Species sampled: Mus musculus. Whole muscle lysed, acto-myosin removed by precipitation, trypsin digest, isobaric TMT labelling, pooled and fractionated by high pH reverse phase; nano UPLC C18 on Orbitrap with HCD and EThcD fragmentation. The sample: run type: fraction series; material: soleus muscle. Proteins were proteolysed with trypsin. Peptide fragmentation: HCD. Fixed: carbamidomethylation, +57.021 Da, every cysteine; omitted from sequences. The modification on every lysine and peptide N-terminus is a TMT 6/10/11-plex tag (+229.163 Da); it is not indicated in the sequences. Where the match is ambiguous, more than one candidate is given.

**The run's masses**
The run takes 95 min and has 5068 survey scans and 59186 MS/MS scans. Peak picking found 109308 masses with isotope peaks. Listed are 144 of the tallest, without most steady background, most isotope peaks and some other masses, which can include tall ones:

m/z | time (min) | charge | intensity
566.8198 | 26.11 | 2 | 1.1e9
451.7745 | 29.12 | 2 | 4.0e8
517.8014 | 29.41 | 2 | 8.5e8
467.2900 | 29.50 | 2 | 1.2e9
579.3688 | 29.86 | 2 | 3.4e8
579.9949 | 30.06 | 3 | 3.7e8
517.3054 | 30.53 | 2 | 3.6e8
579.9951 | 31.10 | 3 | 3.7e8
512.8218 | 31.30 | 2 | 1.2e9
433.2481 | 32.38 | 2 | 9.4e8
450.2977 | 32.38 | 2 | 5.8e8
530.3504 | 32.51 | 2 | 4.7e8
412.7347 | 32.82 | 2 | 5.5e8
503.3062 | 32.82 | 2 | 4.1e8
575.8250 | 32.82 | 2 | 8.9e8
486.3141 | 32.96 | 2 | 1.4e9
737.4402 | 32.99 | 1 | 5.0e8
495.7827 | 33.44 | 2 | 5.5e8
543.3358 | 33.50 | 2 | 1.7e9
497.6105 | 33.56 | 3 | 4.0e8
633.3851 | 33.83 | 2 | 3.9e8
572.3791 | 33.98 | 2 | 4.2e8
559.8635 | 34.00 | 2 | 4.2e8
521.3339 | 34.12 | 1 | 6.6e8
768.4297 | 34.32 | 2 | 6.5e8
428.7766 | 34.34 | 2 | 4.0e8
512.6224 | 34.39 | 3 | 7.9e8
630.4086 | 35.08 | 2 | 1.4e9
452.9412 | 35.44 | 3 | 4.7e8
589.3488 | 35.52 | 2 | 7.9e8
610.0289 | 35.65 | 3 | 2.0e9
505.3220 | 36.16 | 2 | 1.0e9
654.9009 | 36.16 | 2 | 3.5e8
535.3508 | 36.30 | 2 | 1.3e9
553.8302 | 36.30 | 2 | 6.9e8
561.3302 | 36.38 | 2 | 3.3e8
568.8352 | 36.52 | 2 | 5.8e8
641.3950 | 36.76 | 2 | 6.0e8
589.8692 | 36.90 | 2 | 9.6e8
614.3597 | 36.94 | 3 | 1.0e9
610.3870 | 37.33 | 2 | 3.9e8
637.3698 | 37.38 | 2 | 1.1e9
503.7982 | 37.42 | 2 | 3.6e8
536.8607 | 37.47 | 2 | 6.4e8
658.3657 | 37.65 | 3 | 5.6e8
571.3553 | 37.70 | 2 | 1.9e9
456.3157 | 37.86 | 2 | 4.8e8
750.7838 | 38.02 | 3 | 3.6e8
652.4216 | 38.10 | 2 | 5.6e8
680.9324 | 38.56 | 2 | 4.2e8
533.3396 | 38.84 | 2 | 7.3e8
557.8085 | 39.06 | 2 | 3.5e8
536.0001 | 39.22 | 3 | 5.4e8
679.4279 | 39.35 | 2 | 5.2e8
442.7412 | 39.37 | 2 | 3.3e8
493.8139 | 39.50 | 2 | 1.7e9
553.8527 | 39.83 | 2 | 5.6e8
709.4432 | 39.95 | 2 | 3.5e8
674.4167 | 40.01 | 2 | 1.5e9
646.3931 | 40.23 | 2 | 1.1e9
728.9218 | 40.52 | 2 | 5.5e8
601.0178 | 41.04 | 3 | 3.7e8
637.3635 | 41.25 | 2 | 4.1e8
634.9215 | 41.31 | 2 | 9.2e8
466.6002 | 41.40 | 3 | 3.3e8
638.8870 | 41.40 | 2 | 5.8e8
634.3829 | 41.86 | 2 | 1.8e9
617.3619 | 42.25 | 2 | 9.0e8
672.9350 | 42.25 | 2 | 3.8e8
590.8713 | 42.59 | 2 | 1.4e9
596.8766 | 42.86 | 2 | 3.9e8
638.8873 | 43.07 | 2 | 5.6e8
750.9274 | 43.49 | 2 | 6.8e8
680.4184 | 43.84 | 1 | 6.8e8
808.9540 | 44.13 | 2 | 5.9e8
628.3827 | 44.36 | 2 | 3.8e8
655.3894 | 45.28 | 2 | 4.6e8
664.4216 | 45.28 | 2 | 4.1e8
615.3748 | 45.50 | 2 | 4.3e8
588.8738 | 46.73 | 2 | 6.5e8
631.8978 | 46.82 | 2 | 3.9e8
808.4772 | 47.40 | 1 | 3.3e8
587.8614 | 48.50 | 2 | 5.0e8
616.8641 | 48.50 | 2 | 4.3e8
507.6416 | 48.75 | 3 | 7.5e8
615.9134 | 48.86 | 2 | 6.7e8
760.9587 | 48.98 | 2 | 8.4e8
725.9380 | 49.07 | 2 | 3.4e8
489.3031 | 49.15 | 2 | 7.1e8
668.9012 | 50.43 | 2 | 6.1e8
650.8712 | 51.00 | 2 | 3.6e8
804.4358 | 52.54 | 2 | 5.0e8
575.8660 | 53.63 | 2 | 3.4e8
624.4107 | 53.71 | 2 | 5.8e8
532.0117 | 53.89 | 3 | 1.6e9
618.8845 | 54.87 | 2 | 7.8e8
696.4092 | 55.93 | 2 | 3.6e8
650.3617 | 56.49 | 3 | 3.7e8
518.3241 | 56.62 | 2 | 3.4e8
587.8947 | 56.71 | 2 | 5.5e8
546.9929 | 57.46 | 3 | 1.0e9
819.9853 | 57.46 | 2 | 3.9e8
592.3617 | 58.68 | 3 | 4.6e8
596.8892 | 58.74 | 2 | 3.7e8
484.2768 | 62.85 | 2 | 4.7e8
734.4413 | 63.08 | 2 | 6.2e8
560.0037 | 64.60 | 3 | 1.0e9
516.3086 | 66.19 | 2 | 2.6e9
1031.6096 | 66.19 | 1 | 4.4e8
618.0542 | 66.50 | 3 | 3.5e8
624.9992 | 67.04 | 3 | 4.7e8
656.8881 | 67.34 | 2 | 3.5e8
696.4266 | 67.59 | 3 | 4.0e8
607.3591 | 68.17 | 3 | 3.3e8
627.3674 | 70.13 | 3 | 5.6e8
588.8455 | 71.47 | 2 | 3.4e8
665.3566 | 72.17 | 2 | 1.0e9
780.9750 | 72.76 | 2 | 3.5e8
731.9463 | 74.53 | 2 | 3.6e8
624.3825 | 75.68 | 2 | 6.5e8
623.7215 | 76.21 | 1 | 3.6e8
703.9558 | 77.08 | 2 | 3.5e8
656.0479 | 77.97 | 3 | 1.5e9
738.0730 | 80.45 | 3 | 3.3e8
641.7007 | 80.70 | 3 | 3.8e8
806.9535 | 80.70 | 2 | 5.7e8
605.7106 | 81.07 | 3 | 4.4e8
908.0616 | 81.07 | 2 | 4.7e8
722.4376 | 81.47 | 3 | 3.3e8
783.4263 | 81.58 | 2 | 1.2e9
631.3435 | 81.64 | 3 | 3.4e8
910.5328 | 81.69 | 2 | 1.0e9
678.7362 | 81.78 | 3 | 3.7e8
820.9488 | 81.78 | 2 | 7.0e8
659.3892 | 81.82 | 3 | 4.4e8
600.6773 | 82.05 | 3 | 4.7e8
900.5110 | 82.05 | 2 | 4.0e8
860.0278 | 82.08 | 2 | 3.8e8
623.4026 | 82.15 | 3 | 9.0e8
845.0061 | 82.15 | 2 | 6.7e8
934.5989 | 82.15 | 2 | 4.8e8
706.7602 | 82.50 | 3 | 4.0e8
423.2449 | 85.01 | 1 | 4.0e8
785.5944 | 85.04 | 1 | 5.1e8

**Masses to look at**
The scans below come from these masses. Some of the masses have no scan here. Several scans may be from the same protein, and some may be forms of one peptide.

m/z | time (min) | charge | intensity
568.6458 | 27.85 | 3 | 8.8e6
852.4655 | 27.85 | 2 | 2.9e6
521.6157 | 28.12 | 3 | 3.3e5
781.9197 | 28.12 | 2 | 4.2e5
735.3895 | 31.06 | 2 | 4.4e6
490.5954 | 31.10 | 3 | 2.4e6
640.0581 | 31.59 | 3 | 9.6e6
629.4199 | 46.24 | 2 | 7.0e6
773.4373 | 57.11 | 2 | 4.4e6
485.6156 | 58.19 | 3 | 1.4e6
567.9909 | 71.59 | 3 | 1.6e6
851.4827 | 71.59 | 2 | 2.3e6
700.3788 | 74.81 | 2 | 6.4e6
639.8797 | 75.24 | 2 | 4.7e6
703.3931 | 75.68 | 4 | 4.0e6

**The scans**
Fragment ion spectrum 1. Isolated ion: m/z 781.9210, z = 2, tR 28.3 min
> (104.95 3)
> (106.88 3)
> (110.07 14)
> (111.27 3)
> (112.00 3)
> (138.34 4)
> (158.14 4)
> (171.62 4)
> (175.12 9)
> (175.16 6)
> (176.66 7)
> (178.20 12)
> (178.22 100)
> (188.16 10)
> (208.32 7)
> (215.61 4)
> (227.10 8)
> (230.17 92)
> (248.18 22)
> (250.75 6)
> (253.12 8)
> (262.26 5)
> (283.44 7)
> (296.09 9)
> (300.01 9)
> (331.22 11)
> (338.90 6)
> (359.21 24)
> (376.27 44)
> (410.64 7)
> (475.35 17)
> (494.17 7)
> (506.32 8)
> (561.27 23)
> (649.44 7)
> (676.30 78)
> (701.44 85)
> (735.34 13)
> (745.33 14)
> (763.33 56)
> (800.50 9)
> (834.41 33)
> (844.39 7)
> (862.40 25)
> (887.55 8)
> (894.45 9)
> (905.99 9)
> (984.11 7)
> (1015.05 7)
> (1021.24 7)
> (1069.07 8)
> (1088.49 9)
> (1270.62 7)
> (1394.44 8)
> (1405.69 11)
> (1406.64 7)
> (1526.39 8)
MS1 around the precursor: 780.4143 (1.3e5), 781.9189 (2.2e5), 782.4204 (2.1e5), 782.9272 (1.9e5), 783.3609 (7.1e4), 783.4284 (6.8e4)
Potential peptides:
1. ESN(+0.98)DSVPEVK (confidence 95%)
Fragment assignments:
> (104.95 3) "unassigned"
> (106.88 3) "unassigned"
> (110.07 14) "unassigned"
> (111.27 3) "unassigned"
> (112.00 3) "unassigned"
> (138.34 4) "unassigned"
> (158.14 4) "unassigned"
> (171.62 4) "unassigned"
> (175.12 9) "unassigned"
> (175.16 6) "unassigned"
> (176.66 7) "unassigned"
> (178.20 12) "unassigned"
> (178.22 100) "unassigned"
> (188.16 10) "unassigned"
> (208.32 7) "unassigned"
> (215.61 4) "unassigned"
> (227.10 8) "internal PE"
> (230.17 92) "cleaved tag"
> (248.18 22) "unassigned"
> (250.75 6) "unassigned"
> (253.12 8) "unassigned"
> (262.26 5) "unassigned"
> (283.44 7) "unassigned"
> (296.09 9) "unassigned"
> (300.01 9) "unassigned"
> (331.22 11) "a1"
> (338.90 6) "unassigned"
> (359.21 24) "b1"
> (376.27 44) "y1"
> (410.64 7) "unassigned"
> (475.35 17) "y2"
> (494.17 7) "unassigned"
> (506.32 8) "unassigned"
> (561.27 23) "b3"
> (649.44 7) "unassigned"
> (676.30 78) "b4"
> (701.44 85) "y4"
> (735.34 13) "a5"
> (745.33 14) "b5-H2O"
> (763.33 56) "b5"
> (800.50 9) "y5"
> (834.41 33) "a6"
> (844.39 7) "b6-H2O"
> (862.40 25) "b6"
> (887.55 8) "y6"
> (894.45 9) "unassigned"
> (905.99 9) "unassigned"
> (984.11 7) "unassigned"
> (1015.05 7) "unassigned"
> (1021.24 7) "unassigned"
> (1069.07 8) "unassigned"
> (1088.49 9) "b8"
> (1270.62 7) "unassigned"
> (1394.44 8) "unassigned"
> (1405.69 11) "unassigned"
> (1406.64 7) "unassigned"
> (1526.39 8) "unassigned"

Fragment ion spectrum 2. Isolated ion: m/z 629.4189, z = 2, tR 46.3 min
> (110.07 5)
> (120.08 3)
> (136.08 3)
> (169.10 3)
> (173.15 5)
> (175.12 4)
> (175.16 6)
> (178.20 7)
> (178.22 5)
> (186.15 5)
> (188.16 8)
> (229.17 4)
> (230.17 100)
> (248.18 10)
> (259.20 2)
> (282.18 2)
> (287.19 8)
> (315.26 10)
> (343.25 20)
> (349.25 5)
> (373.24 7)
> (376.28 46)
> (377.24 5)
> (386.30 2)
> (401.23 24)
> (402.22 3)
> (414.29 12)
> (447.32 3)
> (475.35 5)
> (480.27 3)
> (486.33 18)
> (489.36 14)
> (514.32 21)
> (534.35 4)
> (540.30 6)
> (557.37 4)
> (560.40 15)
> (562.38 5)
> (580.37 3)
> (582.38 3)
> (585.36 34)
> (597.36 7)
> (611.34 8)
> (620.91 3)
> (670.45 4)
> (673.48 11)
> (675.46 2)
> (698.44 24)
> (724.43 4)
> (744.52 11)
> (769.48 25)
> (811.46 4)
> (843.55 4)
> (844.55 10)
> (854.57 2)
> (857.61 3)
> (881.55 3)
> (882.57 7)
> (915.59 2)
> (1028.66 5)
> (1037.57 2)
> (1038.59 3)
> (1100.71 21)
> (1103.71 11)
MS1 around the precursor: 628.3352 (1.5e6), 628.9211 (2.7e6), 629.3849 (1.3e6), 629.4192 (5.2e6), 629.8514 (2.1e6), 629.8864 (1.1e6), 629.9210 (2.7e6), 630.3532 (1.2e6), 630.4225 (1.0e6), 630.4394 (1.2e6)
Potential peptides:
1. GNIALAIK (confidence 99%)
Fragment assignments:
> (110.07 5) "unassigned"
> (120.08 3) "unassigned"
> (136.08 3) "unassigned"
> (169.10 3) "unassigned"
> (173.15 5) "unassigned"
> (175.12 4) "unassigned"
> (175.16 6) "unassigned"
> (178.20 7) "unassigned"
> (178.22 5) "unassigned"
> (186.15 5) "unassigned"
> (188.16 8) "unassigned"
> (229.17 4) "unassigned"
> (230.17 100) "cleaved tag"
> (248.18 10) "unassigned"
> (259.20 2) "a1"
> (282.18 2) "unassigned"
> (287.19 8) "b1"
> (315.26 10) "unassigned"
> (343.25 20) "unassigned"
> (349.25 5) "unassigned"
> (373.24 7) "a2"
> (376.28 46) "y1"
> (377.24 5) "unassigned"
> (386.30 2) "unassigned"
> (401.23 24) "b2"
> (402.22 3) "unassigned"
> (414.29 12) "unassigned"
> (447.32 3) "unassigned"
> (475.35 5) "unassigned"
> (480.27 3) "unassigned"
> (486.33 18) "y7(2+)"
> (489.36 14) "y2"
> (514.32 21) "b3"
> (534.35 4) "unassigned"
> (540.30 6) "unassigned"
> (557.37 4) "a4"
> (560.40 15) "y3"
> (562.38 5) "unassigned"
> (580.37 3) "unassigned"
> (582.38 3) "unassigned"
> (585.36 34) "b4"
> (597.36 7) "unassigned"
> (611.34 8) "unassigned"
> (620.91 3) "prec-NH3(2+)"
> (670.45 4) "unassigned"
> (673.48 11) "y4"
> (675.46 2) "unassigned"
> (698.44 24) "b5"
> (724.43 4) "unassigned"
> (744.52 11) "y5"
> (769.48 25) "b6"
> (811.46 4) "unassigned"
> (843.55 4) "unassigned"
> (844.55 10) "unassigned"
> (854.57 2) "unassigned"
> (857.61 3) "y6"
> (881.55 3) "unassigned"
> (882.57 7) "b7"
> (915.59 2) "unassigned"
> (1028.66 5) "unassigned"
> (1037.57 2) "unassigned"
> (1038.59 3) "unassigned"
> (1100.71 21) "unassigned"
> (1103.71 11) "unassigned"

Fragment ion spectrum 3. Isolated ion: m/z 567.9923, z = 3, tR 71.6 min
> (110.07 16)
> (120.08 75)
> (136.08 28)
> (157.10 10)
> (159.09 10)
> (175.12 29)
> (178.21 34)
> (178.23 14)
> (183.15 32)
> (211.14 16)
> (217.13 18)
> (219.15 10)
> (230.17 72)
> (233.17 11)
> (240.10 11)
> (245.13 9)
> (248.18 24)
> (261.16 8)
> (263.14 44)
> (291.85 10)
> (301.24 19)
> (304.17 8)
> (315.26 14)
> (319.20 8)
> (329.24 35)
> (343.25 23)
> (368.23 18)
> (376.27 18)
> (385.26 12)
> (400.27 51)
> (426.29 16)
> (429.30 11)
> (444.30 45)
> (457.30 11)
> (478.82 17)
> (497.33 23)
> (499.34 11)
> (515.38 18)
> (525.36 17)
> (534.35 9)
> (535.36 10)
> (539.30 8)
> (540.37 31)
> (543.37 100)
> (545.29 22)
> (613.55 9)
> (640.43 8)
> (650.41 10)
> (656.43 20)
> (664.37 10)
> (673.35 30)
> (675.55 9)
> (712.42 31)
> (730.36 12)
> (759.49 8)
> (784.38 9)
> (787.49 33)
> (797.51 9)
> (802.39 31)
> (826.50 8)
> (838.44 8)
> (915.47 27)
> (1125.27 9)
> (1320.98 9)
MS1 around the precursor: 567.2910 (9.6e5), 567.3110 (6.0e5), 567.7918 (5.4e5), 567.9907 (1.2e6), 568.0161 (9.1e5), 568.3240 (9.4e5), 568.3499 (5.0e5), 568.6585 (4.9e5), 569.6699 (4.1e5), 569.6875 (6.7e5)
Potential peptides:
1. ITVPFLEQCPIR (confidence 99%)
Fragment assignments:
> (110.07 16) "unassigned"
> (120.08 75) "imm. F"
> (136.08 28) "unassigned"
> (157.10 10) "unassigned"
> (159.09 10) "unassigned"
> (175.12 29) "y1"
> (178.21 34) "unassigned"
> (178.23 14) "unassigned"
> (183.15 32) "unassigned"
> (211.14 16) "unassigned"
> (217.13 18) "unassigned"
> (219.15 10) "unassigned"
> (230.17 72) "cleaved tag"
> (233.17 11) "unassigned"
> (240.10 11) "unassigned"
> (245.13 9) "unassigned"
> (248.18 24) "unassigned"
> (261.16 8) "unassigned"
> (263.14 44) "unassigned"
> (291.85 10) "unassigned"
> (301.24 19) "unassigned"
> (304.17 8) "unassigned"
> (315.26 14) "a1"
> (319.20 8) "unassigned"
> (329.24 35) "unassigned"
> (343.25 23) "b1"
> (368.23 18) "y3-NH3"
> (376.27 18) "unassigned"
> (385.26 12) "y3"
> (400.27 51) "unassigned"
> (426.29 16) "b2-H2O"
> (429.30 11) "unassigned"
> (444.30 45) "b2"
> (457.30 11) "unassigned"
> (478.82 17) "unassigned"
> (497.33 23) "unassigned"
> (499.34 11) "unassigned"
> (515.38 18) "a3"
> (525.36 17) "b3-H2O"
> (534.35 9) "unassigned"
> (535.36 10) "unassigned"
> (539.30 8) "unassigned"
> (540.37 31) "unassigned"
> (543.37 100) "b3"
> (545.29 22) "y4"
> (613.55 9) "unassigned"
> (640.43 8) "b4"
> (650.41 10) "unassigned"
> (656.43 20) "unassigned"
> (664.37 10) "unassigned"
> (673.35 30) "y5"
> (675.55 9) "unassigned"
> (712.42 31) "unassigned"
> (730.36 12) "unassigned"
> (759.49 8) "a5"
> (784.38 9) "y6-H2O"
> (787.49 33) "b5"
> (797.51 9) "unassigned"
> (802.39 31) "y6"
> (826.50 8) "unassigned"
> (838.44 8) "unassigned"
> (915.47 27) "y7"
> (1125.27 9) "unassigned"
> (1320.98 9) "unassigned"

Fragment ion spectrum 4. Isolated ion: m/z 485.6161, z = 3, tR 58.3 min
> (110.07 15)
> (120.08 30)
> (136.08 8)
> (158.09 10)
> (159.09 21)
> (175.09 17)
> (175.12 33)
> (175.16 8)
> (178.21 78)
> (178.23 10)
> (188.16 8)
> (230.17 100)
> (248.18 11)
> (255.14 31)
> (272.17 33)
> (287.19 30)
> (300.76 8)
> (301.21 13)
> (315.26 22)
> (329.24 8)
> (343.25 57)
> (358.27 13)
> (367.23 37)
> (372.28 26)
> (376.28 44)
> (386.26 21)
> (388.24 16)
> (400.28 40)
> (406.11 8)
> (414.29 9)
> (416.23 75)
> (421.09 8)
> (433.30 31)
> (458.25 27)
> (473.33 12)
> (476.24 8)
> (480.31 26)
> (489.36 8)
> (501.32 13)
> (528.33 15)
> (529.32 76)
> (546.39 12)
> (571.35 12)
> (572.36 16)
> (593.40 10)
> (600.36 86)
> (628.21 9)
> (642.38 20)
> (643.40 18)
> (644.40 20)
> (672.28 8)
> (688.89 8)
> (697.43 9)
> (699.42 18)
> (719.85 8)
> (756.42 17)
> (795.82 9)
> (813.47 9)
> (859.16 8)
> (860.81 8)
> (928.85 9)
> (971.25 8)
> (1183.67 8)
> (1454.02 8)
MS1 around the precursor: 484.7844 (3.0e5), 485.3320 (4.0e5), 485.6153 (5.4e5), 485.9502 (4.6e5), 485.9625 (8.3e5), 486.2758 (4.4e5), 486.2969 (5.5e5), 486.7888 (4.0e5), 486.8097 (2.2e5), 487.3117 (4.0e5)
Potential peptides:
1. GEIAVNALWPR (confidence 99%)
Fragment assignments:
> (110.07 15) "unassigned"
> (120.08 30) "unassigned"
> (136.08 8) "unassigned"
> (158.09 10) "y1-NH3"
> (159.09 21) "imm. W"
> (175.09 17) "unassigned"
> (175.12 33) "y1"
> (175.16 8) "unassigned"
> (178.21 78) "unassigned"
> (178.23 10) "unassigned"
> (188.16 8) "unassigned"
> (230.17 100) "cleaved tag"
> (248.18 11) "unassigned"
> (255.14 31) "y2-NH3"
> (272.17 33) "y2"
> (287.19 30) "b1"
> (300.76 8) "unassigned"
> (301.21 13) "unassigned"
> (315.26 22) "unassigned"
> (329.24 8) "unassigned"
> (343.25 57) "unassigned"
> (358.27 13) "unassigned"
> (367.23 37) "unassigned"
> (372.28 26) "unassigned"
> (376.28 44) "unassigned"
> (386.26 21) "unassigned"
> (388.24 16) "a2"
> (400.28 40) "unassigned"
> (406.11 8) "unassigned"
> (414.29 9) "unassigned"
> (416.23 75) "b2"
> (421.09 8) "unassigned"
> (433.30 31) "unassigned"
> (458.25 27) "y3"
> (473.33 12) "unassigned"
> (476.24 8) "unassigned"
> (480.31 26) "unassigned"
> (489.36 8) "unassigned"
> (501.32 13) "a3"
> (528.33 15) "unassigned"
> (529.32 76) "b3"
> (546.39 12) "unassigned"
> (571.35 12) "unassigned"
> (572.36 16) "unassigned"
> (593.40 10) "unassigned"
> (600.36 86) "b4"
> (628.21 9) "unassigned"
> (642.38 20) "y5"
> (643.40 18) "unassigned"
> (644.40 20) "unassigned"
> (672.28 8) "unassigned"
> (688.89 8) "unassigned"
> (697.43 9) "unassigned"
> (699.42 18) "b5"
> (719.85 8) "unassigned"
> (756.42 17) "y6"
> (795.82 9) "unassigned"
> (813.47 9) "b6"
> (859.16 8) "unassigned"
> (860.81 8) "unassigned"
> (928.85 9) "unassigned"
> (971.25 8) "unassigned"
> (1183.67 8) "b9"
> (1454.02 8) "unassigned"

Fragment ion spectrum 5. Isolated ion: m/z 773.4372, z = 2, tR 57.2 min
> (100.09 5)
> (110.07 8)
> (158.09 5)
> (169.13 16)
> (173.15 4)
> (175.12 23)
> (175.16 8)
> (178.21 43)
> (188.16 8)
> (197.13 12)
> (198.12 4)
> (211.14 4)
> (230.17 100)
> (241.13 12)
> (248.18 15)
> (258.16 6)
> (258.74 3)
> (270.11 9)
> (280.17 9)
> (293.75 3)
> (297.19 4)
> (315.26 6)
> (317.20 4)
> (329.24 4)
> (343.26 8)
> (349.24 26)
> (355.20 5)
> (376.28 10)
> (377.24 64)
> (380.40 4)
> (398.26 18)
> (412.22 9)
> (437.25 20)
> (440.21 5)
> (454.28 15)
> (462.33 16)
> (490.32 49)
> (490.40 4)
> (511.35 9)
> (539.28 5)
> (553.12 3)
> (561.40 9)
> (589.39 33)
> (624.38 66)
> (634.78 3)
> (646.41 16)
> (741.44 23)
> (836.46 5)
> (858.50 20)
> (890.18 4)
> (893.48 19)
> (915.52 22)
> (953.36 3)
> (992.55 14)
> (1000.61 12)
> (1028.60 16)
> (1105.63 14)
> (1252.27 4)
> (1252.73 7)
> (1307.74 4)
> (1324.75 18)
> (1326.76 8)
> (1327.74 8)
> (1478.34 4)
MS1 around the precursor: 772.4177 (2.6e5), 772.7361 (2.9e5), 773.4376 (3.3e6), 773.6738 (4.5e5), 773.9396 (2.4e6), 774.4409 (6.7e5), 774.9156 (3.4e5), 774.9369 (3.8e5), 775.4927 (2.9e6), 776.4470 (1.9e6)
Potential peptides:
1. FLVGPDGIPVM(+15.99)R (confidence 99%)
Fragment assignments:
> (100.09 5) "unassigned"
> (110.07 8) "unassigned"
> (158.09 5) "y1-NH3"
> (169.13 16) "unassigned"
> (173.15 4) "unassigned"
> (175.12 23) "y1"
> (175.16 8) "unassigned"
> (178.21 43) "unassigned"
> (188.16 8) "unassigned"
> (197.13 12) "unassigned"
> (198.12 4) "unassigned"
> (211.14 4) "unassigned"
> (230.17 100) "cleaved tag"
> (241.13 12) "unassigned"
> (248.18 15) "unassigned"
> (258.16 6) "y2-CH4SO"
> (258.74 3) "unassigned"
> (270.11 9) "internal GPD"
> (280.17 9) "unassigned"
> (293.75 3) "unassigned"
> (297.19 4) "unassigned"
> (315.26 6) "unassigned"
> (317.20 4) "unassigned"
> (329.24 4) "unassigned"
> (343.26 8) "unassigned"
> (349.24 26) "a1"
> (355.20 5) "unassigned"
> (376.28 10) "unassigned"
> (377.24 64) "b1"
> (380.40 4) "unassigned"
> (398.26 18) "unassigned"
> (412.22 9) "unassigned"
> (437.25 20) "unassigned"
> (440.21 5) "unassigned"
> (454.28 15) "y4-CH4SO"
> (462.33 16) "a2"
> (490.32 49) "b2"
> (490.40 4) "unassigned"
> (511.35 9) "unassigned"
> (539.28 5) "unassigned"
> (553.12 3) "unassigned"
> (561.40 9) "a3"
> (589.39 33) "b3"
> (624.38 66) "y6-CH4SO"
> (634.78 3) "unassigned"
> (646.41 16) "b4"
> (741.44 23) "prec-CH4SO(2+)"
> (836.46 5) "y8-CH4SO"
> (858.50 20) "b6"
> (890.18 4) "unassigned"
> (893.48 19) "y9-CH4SO"
> (915.52 22) "b7"
> (953.36 3) "unassigned"
> (992.55 14) "y10-CH4SO"
> (1000.61 12) "a8"
> (1028.60 16) "b8"
> (1105.63 14) "y11-CH4SO"
> (1252.27 4) "unassigned"
> (1252.73 7) "unassigned"
> (1307.74 4) "unassigned"
> (1324.75 18) "unassigned"
> (1326.76 8) "unassigned"
> (1327.74 8) "unassigned"
> (1478.34 4) "unassigned"

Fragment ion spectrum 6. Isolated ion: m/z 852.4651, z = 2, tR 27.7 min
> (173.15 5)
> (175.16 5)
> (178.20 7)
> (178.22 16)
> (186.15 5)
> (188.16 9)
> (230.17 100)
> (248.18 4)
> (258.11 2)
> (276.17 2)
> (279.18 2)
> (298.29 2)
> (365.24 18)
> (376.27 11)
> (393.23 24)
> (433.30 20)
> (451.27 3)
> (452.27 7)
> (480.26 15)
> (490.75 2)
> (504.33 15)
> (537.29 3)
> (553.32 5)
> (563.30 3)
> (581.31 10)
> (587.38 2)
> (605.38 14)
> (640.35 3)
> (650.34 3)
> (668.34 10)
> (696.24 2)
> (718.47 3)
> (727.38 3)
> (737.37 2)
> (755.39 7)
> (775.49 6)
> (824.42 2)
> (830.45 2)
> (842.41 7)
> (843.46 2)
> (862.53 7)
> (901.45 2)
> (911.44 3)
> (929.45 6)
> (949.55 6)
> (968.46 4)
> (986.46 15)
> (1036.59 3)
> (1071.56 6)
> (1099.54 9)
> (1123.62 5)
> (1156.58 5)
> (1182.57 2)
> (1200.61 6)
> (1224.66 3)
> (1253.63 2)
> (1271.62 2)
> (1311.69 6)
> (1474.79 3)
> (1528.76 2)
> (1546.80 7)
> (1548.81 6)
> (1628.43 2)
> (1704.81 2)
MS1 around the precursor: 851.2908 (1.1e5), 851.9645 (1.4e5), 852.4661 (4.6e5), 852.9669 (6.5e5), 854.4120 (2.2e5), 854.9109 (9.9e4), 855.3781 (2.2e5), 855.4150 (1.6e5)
Potential peptides:
1. YSTSSSSGLTAGK (confidence 99%)
Fragment assignments:
> (173.15 5) "unassigned"
> (175.16 5) "unassigned"
> (178.20 7) "unassigned"
> (178.22 16) "unassigned"
> (186.15 5) "unassigned"
> (188.16 9) "unassigned"
> (230.17 100) "cleaved tag"
> (248.18 4) "unassigned"
> (258.11 2) "unassigned"
> (276.17 2) "unassigned"
> (279.18 2) "unassigned"
> (298.29 2) "unassigned"
> (365.24 18) "a1"
> (376.27 11) "y1"
> (393.23 24) "b1"
> (433.30 20) "y2"
> (451.27 3) "unassigned"
> (452.27 7) "a2"
> (480.26 15) "b2"
> (490.75 2) "unassigned"
> (504.33 15) "y3"
> (537.29 3) "unassigned"
> (553.32 5) "a3"
> (563.30 3) "b3-H2O"
> (581.31 10) "b3"
> (587.38 2) "y4-H2O"
> (605.38 14) "y4"
> (640.35 3) "a4"
> (650.34 3) "b4-H2O"
> (668.34 10) "b4"
> (696.24 2) "unassigned"
> (718.47 3) "y5"
> (727.38 3) "a5"
> (737.37 2) "b5-H2O"
> (755.39 7) "b5"
> (775.49 6) "y6"
> (824.42 2) "b6-H2O"
> (830.45 2) "unassigned"
> (842.41 7) "b6"
> (843.46 2) "prec-H2O(2+)"
> (862.53 7) "y7"
> (901.45 2) "unassigned"
> (911.44 3) "b7-H2O"
> (929.45 6) "b7"
> (949.55 6) "y8"
> (968.46 4) "b8-H2O"
> (986.46 15) "b8"
> (1036.59 3) "y9"
> (1071.56 6) "unassigned"
> (1099.54 9) "b9"
> (1123.62 5) "y10"
> (1156.58 5) "unassigned"
> (1182.57 2) "b10-H2O"
> (1200.61 6) "b10"
> (1224.66 3) "y11"
> (1253.63 2) "b11-H2O"
> (1271.62 2) "b11"
> (1311.69 6) "y12"
> (1474.79 3) "unassigned"
> (1528.76 2) "unassigned"
> (1546.80 7) "unassigned"
> (1548.81 6) "unassigned"
> (1628.43 2) "unassigned"
> (1704.81 2) "unassigned"

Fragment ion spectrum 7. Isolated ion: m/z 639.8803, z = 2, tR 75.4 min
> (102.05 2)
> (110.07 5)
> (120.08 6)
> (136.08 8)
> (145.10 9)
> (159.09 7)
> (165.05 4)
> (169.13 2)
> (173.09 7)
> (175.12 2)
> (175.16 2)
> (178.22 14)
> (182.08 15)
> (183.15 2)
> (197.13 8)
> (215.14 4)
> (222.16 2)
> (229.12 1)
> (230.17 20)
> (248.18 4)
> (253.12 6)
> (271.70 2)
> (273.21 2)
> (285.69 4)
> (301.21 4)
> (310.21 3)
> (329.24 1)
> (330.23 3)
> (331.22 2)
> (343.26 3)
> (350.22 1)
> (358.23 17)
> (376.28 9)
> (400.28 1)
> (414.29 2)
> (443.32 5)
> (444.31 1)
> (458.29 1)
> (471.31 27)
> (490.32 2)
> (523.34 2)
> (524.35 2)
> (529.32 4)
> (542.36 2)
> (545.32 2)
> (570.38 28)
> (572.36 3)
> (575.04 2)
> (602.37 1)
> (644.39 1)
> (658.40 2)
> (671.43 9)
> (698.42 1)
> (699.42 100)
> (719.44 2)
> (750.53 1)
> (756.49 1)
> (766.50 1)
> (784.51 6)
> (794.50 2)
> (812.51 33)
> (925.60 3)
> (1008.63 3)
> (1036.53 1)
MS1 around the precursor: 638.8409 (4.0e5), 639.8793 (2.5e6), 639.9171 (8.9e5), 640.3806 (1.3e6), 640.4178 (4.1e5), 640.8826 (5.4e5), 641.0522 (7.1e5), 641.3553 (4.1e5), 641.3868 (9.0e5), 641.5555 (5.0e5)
Potential peptides:
1. QIVEILTAY (confidence 99%)
Fragment assignments:
> (102.05 2) "imm. E"
> (110.07 5) "unassigned"
> (120.08 6) "unassigned"
> (136.08 8) "imm. Y"
> (145.10 9) "internal TA-CO"
> (159.09 7) "unassigned"
> (165.05 4) "unassigned"
> (169.13 2) "unassigned"
> (173.09 7) "internal TA"
> (175.12 2) "unassigned"
> (175.16 2) "unassigned"
> (178.22 14) "unassigned"
> (182.08 15) "y1"
> (183.15 2) "unassigned"
> (197.13 8) "internal LT-H2O"
> (215.14 4) "internal LT"
> (222.16 2) "unassigned"
> (229.12 1) "internal VE"
> (230.17 20) "cleaved tag"
> (248.18 4) "unassigned"
> (253.12 6) "y2"
> (271.70 2) "unassigned"
> (273.21 2) "unassigned"
> (285.69 4) "unassigned"
> (301.21 4) "unassigned"
> (310.21 3) "unassigned"
> (329.24 1) "unassigned"
> (330.23 3) "a1"
> (331.22 2) "unassigned"
> (343.26 3) "unassigned"
> (350.22 1) "unassigned"
> (358.23 17) "b1"
> (376.28 9) "unassigned"
> (400.28 1) "unassigned"
> (414.29 2) "unassigned"
> (443.32 5) "a2"
> (444.31 1) "unassigned"
> (458.29 1) "unassigned"
> (471.31 27) "b2"
> (490.32 2) "unassigned"
> (523.34 2) "unassigned"
> (524.35 2) "unassigned"
> (529.32 4) "unassigned"
> (542.36 2) "unassigned"
> (545.32 2) "unassigned"
> (570.38 28) "b3"
> (572.36 3) "unassigned"
> (575.04 2) "unassigned"
> (602.37 1) "unassigned"
> (644.39 1) "unassigned"
> (658.40 2) "unassigned"
> (671.43 9) "a4"
> (698.42 1) "unassigned"
> (699.42 100) "b4"
> (719.44 2) "unassigned"
> (750.53 1) "unassigned"
> (756.49 1) "unassigned"
> (766.50 1) "unassigned"
> (784.51 6) "unassigned"
> (794.50 2) "b5-H2O"
> (812.51 33) "b5"
> (925.60 3) "b6"
> (1008.63 3) "b7-H2O"
> (1036.53 1) "unassigned"

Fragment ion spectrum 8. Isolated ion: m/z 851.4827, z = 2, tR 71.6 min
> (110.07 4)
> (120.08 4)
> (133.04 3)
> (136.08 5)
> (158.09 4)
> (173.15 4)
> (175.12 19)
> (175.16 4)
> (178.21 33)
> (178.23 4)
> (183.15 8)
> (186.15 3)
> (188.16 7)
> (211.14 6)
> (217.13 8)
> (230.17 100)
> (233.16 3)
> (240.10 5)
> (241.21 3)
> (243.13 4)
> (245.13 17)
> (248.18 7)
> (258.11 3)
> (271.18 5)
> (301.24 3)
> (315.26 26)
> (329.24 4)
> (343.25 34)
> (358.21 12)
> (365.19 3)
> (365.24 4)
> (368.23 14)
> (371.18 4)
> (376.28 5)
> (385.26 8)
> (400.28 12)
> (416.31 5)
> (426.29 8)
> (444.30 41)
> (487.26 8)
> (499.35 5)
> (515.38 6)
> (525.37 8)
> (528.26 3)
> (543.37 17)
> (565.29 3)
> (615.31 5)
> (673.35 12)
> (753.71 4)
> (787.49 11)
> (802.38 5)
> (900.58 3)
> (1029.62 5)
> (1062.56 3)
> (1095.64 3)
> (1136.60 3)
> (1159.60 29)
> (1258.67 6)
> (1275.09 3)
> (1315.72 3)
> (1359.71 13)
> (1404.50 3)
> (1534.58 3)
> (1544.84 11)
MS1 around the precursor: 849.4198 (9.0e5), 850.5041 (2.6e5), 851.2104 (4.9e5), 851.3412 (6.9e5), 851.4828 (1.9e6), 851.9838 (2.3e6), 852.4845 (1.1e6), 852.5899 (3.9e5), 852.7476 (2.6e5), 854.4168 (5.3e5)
The same neutral mass as scan 3, at another charge and at about the same time. The peaks in common include scan 3's b1, b2, b3, b5, y1, y3, y5 and y6.
Potential peptides:
1. ITVPFLEQCPIR (confidence 99%)
Fragment assignments:
> (110.07 4) "unassigned"
> (120.08 4) "imm. F"
> (133.04 3) "imm. C(cam)"
> (136.08 5) "unassigned"
> (158.09 4) "y1-NH3"
> (173.15 4) "unassigned"
> (175.12 19) "y1"
> (175.16 4) "unassigned"
> (178.21 33) "unassigned"
> (178.23 4) "unassigned"
> (183.15 8) "internal PI-CO"
> (186.15 3) "unassigned"
> (188.16 7) "unassigned"
> (211.14 6) "internal PI"
> (217.13 8) "internal PF-CO"
> (230.17 100) "cleaved tag"
> (233.16 3) "unassigned"
> (240.10 5) "internal EQ-H2O"
> (241.21 3) "unassigned"
> (243.13 4) "internal LE"
> (245.13 17) "internal PF"
> (248.18 7) "unassigned"
> (258.11 3) "internal EQ"
> (271.18 5) "y2-NH3"
> (301.24 3) "unassigned"
> (315.26 26) "a1"
> (329.24 4) "unassigned"
> (343.25 34) "b1"
> (358.21 12) "internal PFL"
> (365.19 3) "unassigned"
> (365.24 4) "unassigned"
> (368.23 14) "y3-NH3"
> (371.18 4) "unassigned"
> (376.28 5) "unassigned"
> (385.26 8) "y3"
> (400.28 12) "unassigned"
> (416.31 5) "a2"
> (426.29 8) "b2-H2O"
> (444.30 41) "b2"
> (487.26 8) "internal PFLE"
> (499.35 5) "unassigned"
> (515.38 6) "a3"
> (525.37 8) "b3-H2O"
> (528.26 3) "y4-NH3"
> (543.37 17) "b3"
> (565.29 3) "unassigned"
> (615.31 5) "internal PFLEQ"
> (673.35 12) "y5"
> (753.71 4) "unassigned"
> (787.49 11) "b5"
> (802.38 5) "y6"
> (900.58 3) "b6"
> (1029.62 5) "b7"
> (1062.56 3) "y8"
> (1095.64 3) "unassigned"
> (1136.60 3) "unassigned"
> (1159.60 29) "y9"
> (1258.67 6) "y10"
> (1275.09 3) "unassigned"
> (1315.72 3) "unassigned"
> (1359.71 13) "y11"
> (1404.50 3) "unassigned"
> (1534.58 3) "unassigned"
> (1544.84 11) "unassigned"

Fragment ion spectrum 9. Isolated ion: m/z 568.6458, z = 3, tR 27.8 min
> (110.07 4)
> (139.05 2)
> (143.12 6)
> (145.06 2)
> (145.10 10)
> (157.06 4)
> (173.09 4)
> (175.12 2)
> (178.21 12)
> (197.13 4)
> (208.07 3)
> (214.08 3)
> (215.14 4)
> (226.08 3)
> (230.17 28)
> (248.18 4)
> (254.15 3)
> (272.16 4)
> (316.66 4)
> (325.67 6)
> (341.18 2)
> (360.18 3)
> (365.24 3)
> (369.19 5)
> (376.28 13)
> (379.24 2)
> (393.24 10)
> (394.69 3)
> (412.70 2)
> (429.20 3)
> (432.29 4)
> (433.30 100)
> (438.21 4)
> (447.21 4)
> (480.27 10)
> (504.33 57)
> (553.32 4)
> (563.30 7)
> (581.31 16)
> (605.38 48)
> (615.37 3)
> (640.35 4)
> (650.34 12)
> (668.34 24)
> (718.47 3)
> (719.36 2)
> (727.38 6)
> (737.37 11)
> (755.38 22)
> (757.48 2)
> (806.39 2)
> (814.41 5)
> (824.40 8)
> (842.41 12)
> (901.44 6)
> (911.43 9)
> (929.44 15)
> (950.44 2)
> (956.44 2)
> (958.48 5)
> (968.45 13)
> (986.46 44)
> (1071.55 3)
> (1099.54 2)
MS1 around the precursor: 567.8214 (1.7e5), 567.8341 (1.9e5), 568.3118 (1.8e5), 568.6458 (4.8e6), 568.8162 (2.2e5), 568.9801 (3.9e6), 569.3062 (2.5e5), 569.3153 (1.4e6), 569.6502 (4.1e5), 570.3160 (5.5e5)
The same neutral mass as scan 6, in a different charge state and at about the same time. The peaks in common include that scan's b7, b8, b9, y1, y2, y3, y4 and y5.
Potential peptides:
1. YSTSSSSGLTAGK (confidence 99%)
Fragment assignments:
> (110.07 4) "unassigned"
> (139.05 2) "unassigned"
> (143.12 6) "unassigned"
> (145.06 2) "internal SG"
> (145.10 10) "internal TA-CO"
> (157.06 4) "unassigned"
> (173.09 4) "internal TA"
> (175.12 2) "unassigned"
> (178.21 12) "unassigned"
> (197.13 4) "internal LT-H2O"
> (208.07 3) "unassigned"
> (214.08 3) "unassigned"
> (215.14 4) "internal LT"
> (226.08 3) "unassigned"
> (230.17 28) "cleaved tag"
> (248.18 4) "unassigned"
> (254.15 3) "internal GLT-H2O"
> (272.16 4) "internal GLT"
> (316.66 4) "unassigned"
> (325.67 6) "unassigned"
> (341.18 2) "unassigned"
> (360.18 3) "unassigned"
> (365.24 3) "a1"
> (369.19 5) "unassigned"
> (376.28 13) "y1"
> (379.24 2) "y6-H2O(2+)"
> (393.24 10) "b1"
> (394.69 3) "unassigned"
> (412.70 2) "unassigned"
> (429.20 3) "unassigned"
> (432.29 4) "unassigned"
> (433.30 100) "y2"
> (438.21 4) "unassigned"
> (447.21 4) "unassigned"
> (480.27 10) "b2"
> (504.33 57) "y3"
> (553.32 4) "a3"
> (563.30 7) "b3-H2O"
> (581.31 16) "b3"
> (605.38 48) "y4"
> (615.37 3) "unassigned"
> (640.35 4) "a4"
> (650.34 12) "b4-H2O"
> (668.34 24) "b4"
> (718.47 3) "y5"
> (719.36 2) "unassigned"
> (727.38 6) "a5"
> (737.37 11) "b5-H2O"
> (755.38 22) "b5"
> (757.48 2) "y6-H2O"
> (806.39 2) "unassigned"
> (814.41 5) "a6"
> (824.40 8) "b6-H2O"
> (842.41 12) "b6"
> (901.44 6) "unassigned"
> (911.43 9) "b7-H2O"
> (929.44 15) "b7"
> (950.44 2) "unassigned"
> (956.44 2) "unassigned"
> (958.48 5) "unassigned"
> (968.45 13) "b8-H2O"
> (986.46 44) "b8"
> (1071.55 3) "a9"
> (1099.54 2) "b9"

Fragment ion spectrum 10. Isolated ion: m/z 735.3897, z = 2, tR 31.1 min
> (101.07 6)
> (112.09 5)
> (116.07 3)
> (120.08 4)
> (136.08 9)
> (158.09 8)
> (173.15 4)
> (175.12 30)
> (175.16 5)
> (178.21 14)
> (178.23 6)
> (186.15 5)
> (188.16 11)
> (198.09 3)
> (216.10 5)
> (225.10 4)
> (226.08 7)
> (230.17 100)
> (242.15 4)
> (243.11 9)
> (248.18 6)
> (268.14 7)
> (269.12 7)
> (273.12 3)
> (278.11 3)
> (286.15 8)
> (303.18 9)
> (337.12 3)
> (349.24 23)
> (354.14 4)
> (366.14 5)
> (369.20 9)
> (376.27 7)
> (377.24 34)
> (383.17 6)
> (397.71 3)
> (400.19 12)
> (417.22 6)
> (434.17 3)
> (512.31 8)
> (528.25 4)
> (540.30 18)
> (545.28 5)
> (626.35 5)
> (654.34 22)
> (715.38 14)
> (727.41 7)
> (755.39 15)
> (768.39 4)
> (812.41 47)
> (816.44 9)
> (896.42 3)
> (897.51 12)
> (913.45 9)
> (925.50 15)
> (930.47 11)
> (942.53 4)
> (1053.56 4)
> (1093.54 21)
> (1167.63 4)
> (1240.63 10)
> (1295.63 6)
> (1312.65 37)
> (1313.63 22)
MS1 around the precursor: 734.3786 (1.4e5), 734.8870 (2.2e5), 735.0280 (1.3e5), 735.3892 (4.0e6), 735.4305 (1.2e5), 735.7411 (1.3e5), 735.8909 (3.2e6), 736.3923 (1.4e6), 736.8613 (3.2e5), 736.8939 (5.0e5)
Potential peptides:
1. FYNTGLQNQR (confidence 99%)
Fragment assignments:
> (101.07 6) "imm. Q"
> (112.09 5) "imm. R-NH3"
> (116.07 3) "unassigned"
> (120.08 4) "imm. F"
> (136.08 9) "imm. Y"
> (158.09 8) "y1-NH3"
> (173.15 4) "unassigned"
> (175.12 30) "y1"
> (175.16 5) "unassigned"
> (178.21 14) "unassigned"
> (178.23 6) "unassigned"
> (186.15 5) "unassigned"
> (188.16 11) "unassigned"
> (198.09 3) "internal NT-H2O"
> (216.10 5) "internal NT"
> (225.10 4) "unassigned"
> (226.08 7) "unassigned"
> (230.17 100) "cleaved tag"
> (242.15 4) "internal LQ"
> (243.11 9) "internal QN"
> (248.18 6) "unassigned"
> (268.14 7) "unassigned"
> (269.12 7) "unassigned"
> (273.12 3) "internal NTG"
> (278.11 3) "internal YN"
> (286.15 8) "y2-NH3"
> (303.18 9) "y2"
> (337.12 3) "unassigned"
> (349.24 23) "a1"
> (354.14 4) "unassigned"
> (366.14 5) "unassigned"
> (369.20 9) "unassigned"
> (376.27 7) "unassigned"
> (377.24 34) "b1"
> (383.17 6) "unassigned"
> (397.71 3) "unassigned"
> (400.19 12) "y3-NH3"
> (417.22 6) "y3"
> (434.17 3) "unassigned"
> (512.31 8) "a2"
> (528.25 4) "y4-NH3"
> (540.30 18) "b2"
> (545.28 5) "y4"
> (626.35 5) "a3"
> (654.34 22) "b3"
> (715.38 14) "y6"
> (727.41 7) "unassigned"
> (755.39 15) "b4"
> (768.39 4) "unassigned"
> (812.41 47) "b5"
> (816.44 9) "y7"
> (896.42 3) "unassigned"
> (897.51 12) "a6"
> (913.45 9) "y8-NH3"
> (925.50 15) "b6"
> (930.47 11) "y8"
> (942.53 4) "unassigned"
> (1053.56 4) "b7"
> (1093.54 21) "y9"
> (1167.63 4) "unassigned"
> (1240.63 10) "unassigned"
> (1295.63 6) "unassigned"
> (1312.65 37) "unassigned"
> (1313.63 22) "unassigned"

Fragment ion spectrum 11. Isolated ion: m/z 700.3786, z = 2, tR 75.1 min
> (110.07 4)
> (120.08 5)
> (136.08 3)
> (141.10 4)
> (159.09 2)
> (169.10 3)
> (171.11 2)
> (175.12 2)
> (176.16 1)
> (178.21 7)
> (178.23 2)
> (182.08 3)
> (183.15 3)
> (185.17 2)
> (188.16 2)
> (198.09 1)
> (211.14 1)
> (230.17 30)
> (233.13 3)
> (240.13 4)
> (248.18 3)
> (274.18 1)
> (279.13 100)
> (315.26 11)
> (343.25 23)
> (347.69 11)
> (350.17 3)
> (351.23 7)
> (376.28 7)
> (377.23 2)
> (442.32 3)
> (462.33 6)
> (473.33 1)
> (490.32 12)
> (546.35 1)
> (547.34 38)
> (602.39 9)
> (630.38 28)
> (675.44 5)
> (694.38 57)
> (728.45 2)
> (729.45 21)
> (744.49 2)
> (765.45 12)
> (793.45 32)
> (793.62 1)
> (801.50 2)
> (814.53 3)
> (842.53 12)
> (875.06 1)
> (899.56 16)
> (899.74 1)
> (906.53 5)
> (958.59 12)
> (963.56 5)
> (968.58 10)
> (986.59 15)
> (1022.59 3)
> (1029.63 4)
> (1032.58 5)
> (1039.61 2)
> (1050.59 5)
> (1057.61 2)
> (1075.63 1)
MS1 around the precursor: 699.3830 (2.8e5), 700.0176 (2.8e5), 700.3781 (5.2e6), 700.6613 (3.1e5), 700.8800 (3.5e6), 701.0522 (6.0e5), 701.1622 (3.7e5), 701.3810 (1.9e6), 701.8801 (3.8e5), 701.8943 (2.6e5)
Potential peptides:
1. LFGM(+15.99)VLGSAPY (confidence 99%)
Fragment assignments:
> (110.07 4) "unassigned"
> (120.08 5) "imm. F"
> (136.08 3) "imm. Y"
> (141.10 4) "internal AP-CO"
> (159.09 2) "unassigned"
> (169.10 3) "internal AP"
> (171.11 2) "internal LG"
> (175.12 2) "unassigned"
> (176.16 1) "unassigned"
> (178.21 7) "unassigned"
> (178.23 2) "unassigned"
> (182.08 3) "y1"
> (183.15 3) "unassigned"
> (185.17 2) "unassigned"
> (188.16 2) "unassigned"
> (198.09 1) "unassigned"
> (211.14 1) "unassigned"
> (230.17 30) "cleaved tag"
> (233.13 3) "unassigned"
> (240.13 4) "unassigned"
> (248.18 3) "unassigned"
> (274.18 1) "unassigned"
> (279.13 100) "y2"
> (315.26 11) "a1"
> (343.25 23) "b1"
> (347.69 11) "unassigned"
> (350.17 3) "y3"
> (351.23 7) "unassigned"
> (376.28 7) "unassigned"
> (377.23 2) "unassigned"
> (442.32 3) "unassigned"
> (462.33 6) "a2"
> (473.33 1) "unassigned"
> (490.32 12) "b2"
> (546.35 1) "unassigned"
> (547.34 38) "b3"
> (602.39 9) "unassigned"
> (630.38 28) "b4-CH4SO"
> (675.44 5) "unassigned"
> (694.38 57) "b4"
> (728.45 2) "unassigned"
> (729.45 21) "b5-CH4SO"
> (744.49 2) "unassigned"
> (765.45 12) "a5"
> (793.45 32) "b5"
> (793.62 1) "unassigned"
> (801.50 2) "unassigned"
> (814.53 3) "unassigned"
> (842.53 12) "unassigned"
> (875.06 1) "unassigned"
> (899.56 16) "b7-CH4SO"
> (899.74 1) "unassigned"
> (906.53 5) "b6"
> (958.59 12) "unassigned"
> (963.56 5) "b7"
> (968.58 10) "unassigned"
> (986.59 15) "b8-CH4SO"
> (1022.59 3) "a8"
> (1029.63 4) "unassigned"
> (1032.58 5) "b8-H2O"
> (1039.61 2) "unassigned"
> (1050.59 5) "b8"
> (1057.61 2) "unassigned"
> (1075.63 1) "unassigned"

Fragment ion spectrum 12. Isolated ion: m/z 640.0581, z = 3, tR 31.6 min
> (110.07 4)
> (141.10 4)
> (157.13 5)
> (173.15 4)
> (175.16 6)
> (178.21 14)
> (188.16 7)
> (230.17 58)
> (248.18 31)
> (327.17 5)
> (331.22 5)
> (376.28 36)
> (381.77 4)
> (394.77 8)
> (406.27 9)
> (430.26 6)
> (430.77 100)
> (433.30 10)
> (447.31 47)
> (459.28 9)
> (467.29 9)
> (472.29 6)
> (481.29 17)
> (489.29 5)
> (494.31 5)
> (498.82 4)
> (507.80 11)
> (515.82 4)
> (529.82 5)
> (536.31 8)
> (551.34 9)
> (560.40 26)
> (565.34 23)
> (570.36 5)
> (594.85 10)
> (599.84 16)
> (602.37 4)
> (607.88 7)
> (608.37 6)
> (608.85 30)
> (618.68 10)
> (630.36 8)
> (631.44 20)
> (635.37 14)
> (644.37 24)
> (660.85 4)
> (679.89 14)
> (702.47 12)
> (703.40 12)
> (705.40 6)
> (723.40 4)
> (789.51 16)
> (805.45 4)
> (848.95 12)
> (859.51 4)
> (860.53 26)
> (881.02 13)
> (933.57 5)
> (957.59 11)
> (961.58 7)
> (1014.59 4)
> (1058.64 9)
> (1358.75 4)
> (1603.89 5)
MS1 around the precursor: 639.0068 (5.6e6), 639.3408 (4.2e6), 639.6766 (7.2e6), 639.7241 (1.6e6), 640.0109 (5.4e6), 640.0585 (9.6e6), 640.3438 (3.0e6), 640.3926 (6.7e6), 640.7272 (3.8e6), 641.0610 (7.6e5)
Potential peptides:
1. TKGDTPASAALAK (confidence 99%)
Fragment assignments:
> (110.07 4) "unassigned"
> (141.10 4) "unassigned"
> (157.13 5) "unassigned"
> (173.15 4) "unassigned"
> (175.16 6) "unassigned"
> (178.21 14) "unassigned"
> (188.16 7) "unassigned"
> (230.17 58) "cleaved tag"
> (248.18 31) "unassigned"
> (327.17 5) "internal PASA"
> (331.22 5) "b1"
> (376.28 36) "y1"
> (381.77 4) "unassigned"
> (394.77 8) "unassigned"
> (406.27 9) "unassigned"
> (430.26 6) "unassigned"
> (430.77 100) "b4(2+)"
> (433.30 10) "unassigned"
> (447.31 47) "y2"
> (459.28 9) "unassigned"
> (467.29 9) "unassigned"
> (472.29 6) "b5-H2O(2+)"
> (481.29 17) "b5(2+)"
> (489.29 5) "unassigned"
> (494.31 5) "unassigned"
> (498.82 4) "unassigned"
> (507.80 11) "unassigned"
> (515.82 4) "unassigned"
> (529.82 5) "b6(2+)"
> (536.31 8) "unassigned"
> (551.34 9) "unassigned"
> (560.40 26) "y3"
> (565.34 23) "b7(2+)"
> (570.36 5) "unassigned"
> (594.85 10) "unassigned"
> (599.84 16) "b8-H2O(2+)"
> (602.37 4) "unassigned"
> (607.88 7) "unassigned"
> (608.37 6) "unassigned"
> (608.85 30) "b8(2+)"
> (618.68 10) "unassigned"
> (630.36 8) "unassigned"
> (631.44 20) "y4"
> (635.37 14) "b9-H2O(2+)"
> (644.37 24) "b9(2+)"
> (660.85 4) "unassigned"
> (679.89 14) "b10(2+)"
> (702.47 12) "y5"
> (703.40 12) "unassigned"
> (705.40 6) "unassigned"
> (723.40 4) "unassigned"
> (789.51 16) "y6"
> (805.45 4) "unassigned"
> (848.95 12) "unassigned"
> (859.51 4) "unassigned"
> (860.53 26) "b4"
> (881.02 13) "unassigned"
> (933.57 5) "unassigned"
> (957.59 11) "y8"
> (961.58 7) "b5"
> (1014.59 4) "unassigned"
> (1058.64 9) "b6"
> (1358.75 4) "b10"
> (1603.89 5) "unassigned"

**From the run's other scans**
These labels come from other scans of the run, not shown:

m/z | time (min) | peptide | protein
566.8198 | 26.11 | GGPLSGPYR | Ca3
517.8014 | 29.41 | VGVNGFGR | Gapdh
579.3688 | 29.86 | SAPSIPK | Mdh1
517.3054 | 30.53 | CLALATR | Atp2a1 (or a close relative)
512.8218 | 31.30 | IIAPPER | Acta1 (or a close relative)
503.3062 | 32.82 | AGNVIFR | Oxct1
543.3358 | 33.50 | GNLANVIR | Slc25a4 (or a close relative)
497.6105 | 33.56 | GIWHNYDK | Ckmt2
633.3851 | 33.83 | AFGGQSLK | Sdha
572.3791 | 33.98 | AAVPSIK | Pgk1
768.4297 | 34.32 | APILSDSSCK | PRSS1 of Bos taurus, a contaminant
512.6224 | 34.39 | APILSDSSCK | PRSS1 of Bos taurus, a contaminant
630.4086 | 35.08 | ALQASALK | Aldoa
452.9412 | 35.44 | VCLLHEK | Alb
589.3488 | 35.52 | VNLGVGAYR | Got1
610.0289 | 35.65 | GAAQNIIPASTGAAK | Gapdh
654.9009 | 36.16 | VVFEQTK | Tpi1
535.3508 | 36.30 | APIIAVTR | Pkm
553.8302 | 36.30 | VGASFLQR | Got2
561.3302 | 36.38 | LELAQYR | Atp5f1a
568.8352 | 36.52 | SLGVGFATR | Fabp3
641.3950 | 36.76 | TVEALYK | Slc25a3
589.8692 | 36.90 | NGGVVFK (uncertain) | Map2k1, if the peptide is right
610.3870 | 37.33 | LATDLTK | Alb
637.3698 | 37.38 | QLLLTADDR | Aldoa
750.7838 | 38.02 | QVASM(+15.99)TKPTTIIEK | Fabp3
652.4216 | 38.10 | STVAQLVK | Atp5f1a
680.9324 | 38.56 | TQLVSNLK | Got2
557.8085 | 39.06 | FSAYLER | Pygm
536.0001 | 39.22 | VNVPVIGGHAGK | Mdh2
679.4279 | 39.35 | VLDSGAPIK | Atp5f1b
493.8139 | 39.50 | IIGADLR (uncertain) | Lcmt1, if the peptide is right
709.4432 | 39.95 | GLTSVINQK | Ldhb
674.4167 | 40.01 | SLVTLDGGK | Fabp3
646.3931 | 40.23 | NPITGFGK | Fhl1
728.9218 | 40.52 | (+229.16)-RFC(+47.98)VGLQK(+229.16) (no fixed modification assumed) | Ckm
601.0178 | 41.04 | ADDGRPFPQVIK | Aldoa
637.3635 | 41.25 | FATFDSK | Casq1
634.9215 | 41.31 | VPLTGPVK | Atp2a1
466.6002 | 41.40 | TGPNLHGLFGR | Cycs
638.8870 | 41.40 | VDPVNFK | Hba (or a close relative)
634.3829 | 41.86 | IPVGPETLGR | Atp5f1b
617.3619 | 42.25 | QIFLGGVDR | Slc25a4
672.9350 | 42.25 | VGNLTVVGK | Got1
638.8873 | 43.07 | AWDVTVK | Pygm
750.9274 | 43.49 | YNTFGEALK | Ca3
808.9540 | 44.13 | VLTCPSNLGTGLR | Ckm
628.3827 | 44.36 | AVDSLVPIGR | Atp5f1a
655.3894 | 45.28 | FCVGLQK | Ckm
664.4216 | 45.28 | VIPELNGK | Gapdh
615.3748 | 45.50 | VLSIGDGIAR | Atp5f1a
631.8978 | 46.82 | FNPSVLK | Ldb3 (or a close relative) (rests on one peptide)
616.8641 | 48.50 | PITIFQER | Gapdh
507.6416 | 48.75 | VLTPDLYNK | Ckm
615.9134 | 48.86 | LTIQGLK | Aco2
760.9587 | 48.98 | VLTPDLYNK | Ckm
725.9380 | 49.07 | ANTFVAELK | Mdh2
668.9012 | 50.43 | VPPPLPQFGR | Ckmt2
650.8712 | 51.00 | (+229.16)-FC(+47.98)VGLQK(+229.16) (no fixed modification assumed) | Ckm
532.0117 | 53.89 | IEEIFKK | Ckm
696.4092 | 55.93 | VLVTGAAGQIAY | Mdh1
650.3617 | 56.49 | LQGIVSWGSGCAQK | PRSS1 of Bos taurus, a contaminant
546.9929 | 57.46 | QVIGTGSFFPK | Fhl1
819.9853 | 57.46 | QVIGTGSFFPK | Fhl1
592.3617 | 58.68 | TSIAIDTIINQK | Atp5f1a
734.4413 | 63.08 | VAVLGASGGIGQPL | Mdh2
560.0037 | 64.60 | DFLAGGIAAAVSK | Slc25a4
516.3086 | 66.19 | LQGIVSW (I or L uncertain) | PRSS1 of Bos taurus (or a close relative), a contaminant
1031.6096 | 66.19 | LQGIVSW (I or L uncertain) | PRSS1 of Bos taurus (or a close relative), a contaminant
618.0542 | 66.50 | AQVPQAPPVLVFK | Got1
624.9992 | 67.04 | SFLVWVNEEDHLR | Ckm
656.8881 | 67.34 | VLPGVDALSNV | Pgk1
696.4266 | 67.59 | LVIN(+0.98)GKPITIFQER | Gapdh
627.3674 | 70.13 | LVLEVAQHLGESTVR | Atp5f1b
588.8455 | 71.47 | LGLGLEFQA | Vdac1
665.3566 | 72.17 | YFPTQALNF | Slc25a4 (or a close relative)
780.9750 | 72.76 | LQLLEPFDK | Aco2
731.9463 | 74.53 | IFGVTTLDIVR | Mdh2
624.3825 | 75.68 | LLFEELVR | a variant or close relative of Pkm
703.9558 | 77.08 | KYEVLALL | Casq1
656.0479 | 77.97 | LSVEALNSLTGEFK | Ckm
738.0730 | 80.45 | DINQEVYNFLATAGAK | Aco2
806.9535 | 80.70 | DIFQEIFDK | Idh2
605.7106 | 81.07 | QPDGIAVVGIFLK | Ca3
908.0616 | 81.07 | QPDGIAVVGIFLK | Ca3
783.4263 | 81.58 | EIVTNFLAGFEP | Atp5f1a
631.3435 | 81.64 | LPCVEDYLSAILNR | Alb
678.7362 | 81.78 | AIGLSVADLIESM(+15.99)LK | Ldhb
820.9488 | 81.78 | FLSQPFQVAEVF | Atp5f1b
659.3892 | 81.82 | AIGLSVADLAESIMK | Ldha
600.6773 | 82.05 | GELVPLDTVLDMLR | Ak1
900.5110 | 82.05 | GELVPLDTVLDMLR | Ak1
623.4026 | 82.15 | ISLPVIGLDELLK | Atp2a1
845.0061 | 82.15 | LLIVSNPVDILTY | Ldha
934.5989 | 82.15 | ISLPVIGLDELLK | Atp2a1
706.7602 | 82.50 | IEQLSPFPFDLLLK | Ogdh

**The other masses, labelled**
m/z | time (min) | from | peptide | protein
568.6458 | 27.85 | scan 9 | YSTSSSSGLTAGK | Immt
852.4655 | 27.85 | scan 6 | YSTSSSSGLTAGK | Immt
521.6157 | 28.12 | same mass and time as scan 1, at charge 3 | ESN(+0.98)DSVPEVK | Hsdl2
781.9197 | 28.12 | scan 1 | ESN(+0.98)DSVPEVK | Hsdl2
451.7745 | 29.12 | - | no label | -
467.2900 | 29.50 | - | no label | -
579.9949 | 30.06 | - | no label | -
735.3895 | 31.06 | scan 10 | FYNTGLQNQR | Prep
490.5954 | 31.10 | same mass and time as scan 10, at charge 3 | FYNTGLQNQR | Prep
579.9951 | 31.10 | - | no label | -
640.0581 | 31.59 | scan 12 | TKGDTPASAALAK | a variant or close relative of Immt
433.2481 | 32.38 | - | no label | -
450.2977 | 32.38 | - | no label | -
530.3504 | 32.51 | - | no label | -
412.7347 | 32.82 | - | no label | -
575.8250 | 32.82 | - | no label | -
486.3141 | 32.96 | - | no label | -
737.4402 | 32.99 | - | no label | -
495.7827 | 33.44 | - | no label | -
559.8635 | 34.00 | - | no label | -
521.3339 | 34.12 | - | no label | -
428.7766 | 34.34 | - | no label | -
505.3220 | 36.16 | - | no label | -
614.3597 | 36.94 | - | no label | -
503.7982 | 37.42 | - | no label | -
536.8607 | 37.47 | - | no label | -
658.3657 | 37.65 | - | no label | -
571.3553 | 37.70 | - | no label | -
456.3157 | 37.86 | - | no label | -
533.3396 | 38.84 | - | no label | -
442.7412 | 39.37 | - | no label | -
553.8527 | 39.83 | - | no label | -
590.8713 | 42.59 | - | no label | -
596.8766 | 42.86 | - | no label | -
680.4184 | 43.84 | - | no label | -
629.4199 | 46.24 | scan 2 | GNIALAIK | Hsdl2
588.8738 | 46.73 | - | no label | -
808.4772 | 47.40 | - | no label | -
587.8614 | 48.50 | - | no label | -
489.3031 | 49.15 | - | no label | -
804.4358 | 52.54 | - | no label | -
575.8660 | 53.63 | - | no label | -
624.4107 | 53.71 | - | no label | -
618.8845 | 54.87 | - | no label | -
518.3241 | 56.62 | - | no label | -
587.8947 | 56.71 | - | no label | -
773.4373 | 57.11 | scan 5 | FLVGPDGIPVM(+15.99)R | Gpx3 (or a close relative)
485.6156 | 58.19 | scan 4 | GEIAVNALWPR | Hsdl2
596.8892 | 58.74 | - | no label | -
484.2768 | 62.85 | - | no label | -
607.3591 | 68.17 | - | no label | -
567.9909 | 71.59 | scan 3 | ITVPFLEQCPIR | Prep
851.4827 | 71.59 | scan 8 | ITVPFLEQCPIR | Prep
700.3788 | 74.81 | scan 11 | LFGM(+15.99)VLGSAPY | Immt
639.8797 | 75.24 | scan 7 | QIVEILTAY | Immt
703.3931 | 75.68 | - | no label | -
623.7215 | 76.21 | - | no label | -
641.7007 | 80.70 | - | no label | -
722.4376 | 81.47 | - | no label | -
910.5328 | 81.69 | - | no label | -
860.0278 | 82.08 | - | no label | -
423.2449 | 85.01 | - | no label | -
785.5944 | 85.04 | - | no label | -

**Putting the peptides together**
- Scans 1, 2 and 4: 3 peptides of Hydroxysteroid dehydrogenase-like protein 2 (Hsdl2, Q2TPA8). These scans cover residues 188-198, 286-295 and 471-478 of its 490 residues.
- Scans 3, 8 and 10: 2 peptides of Prolyl endopeptidase (Prep, Q9QUR6). These scans cover residues 49-60 and 89-98 of its 710 residues.
- Scans 6, 7, 9, 11 and 12: 4 peptides of MICOS complex subunit Mic60 (Immt, Q8CAQ8) or of its close relatives.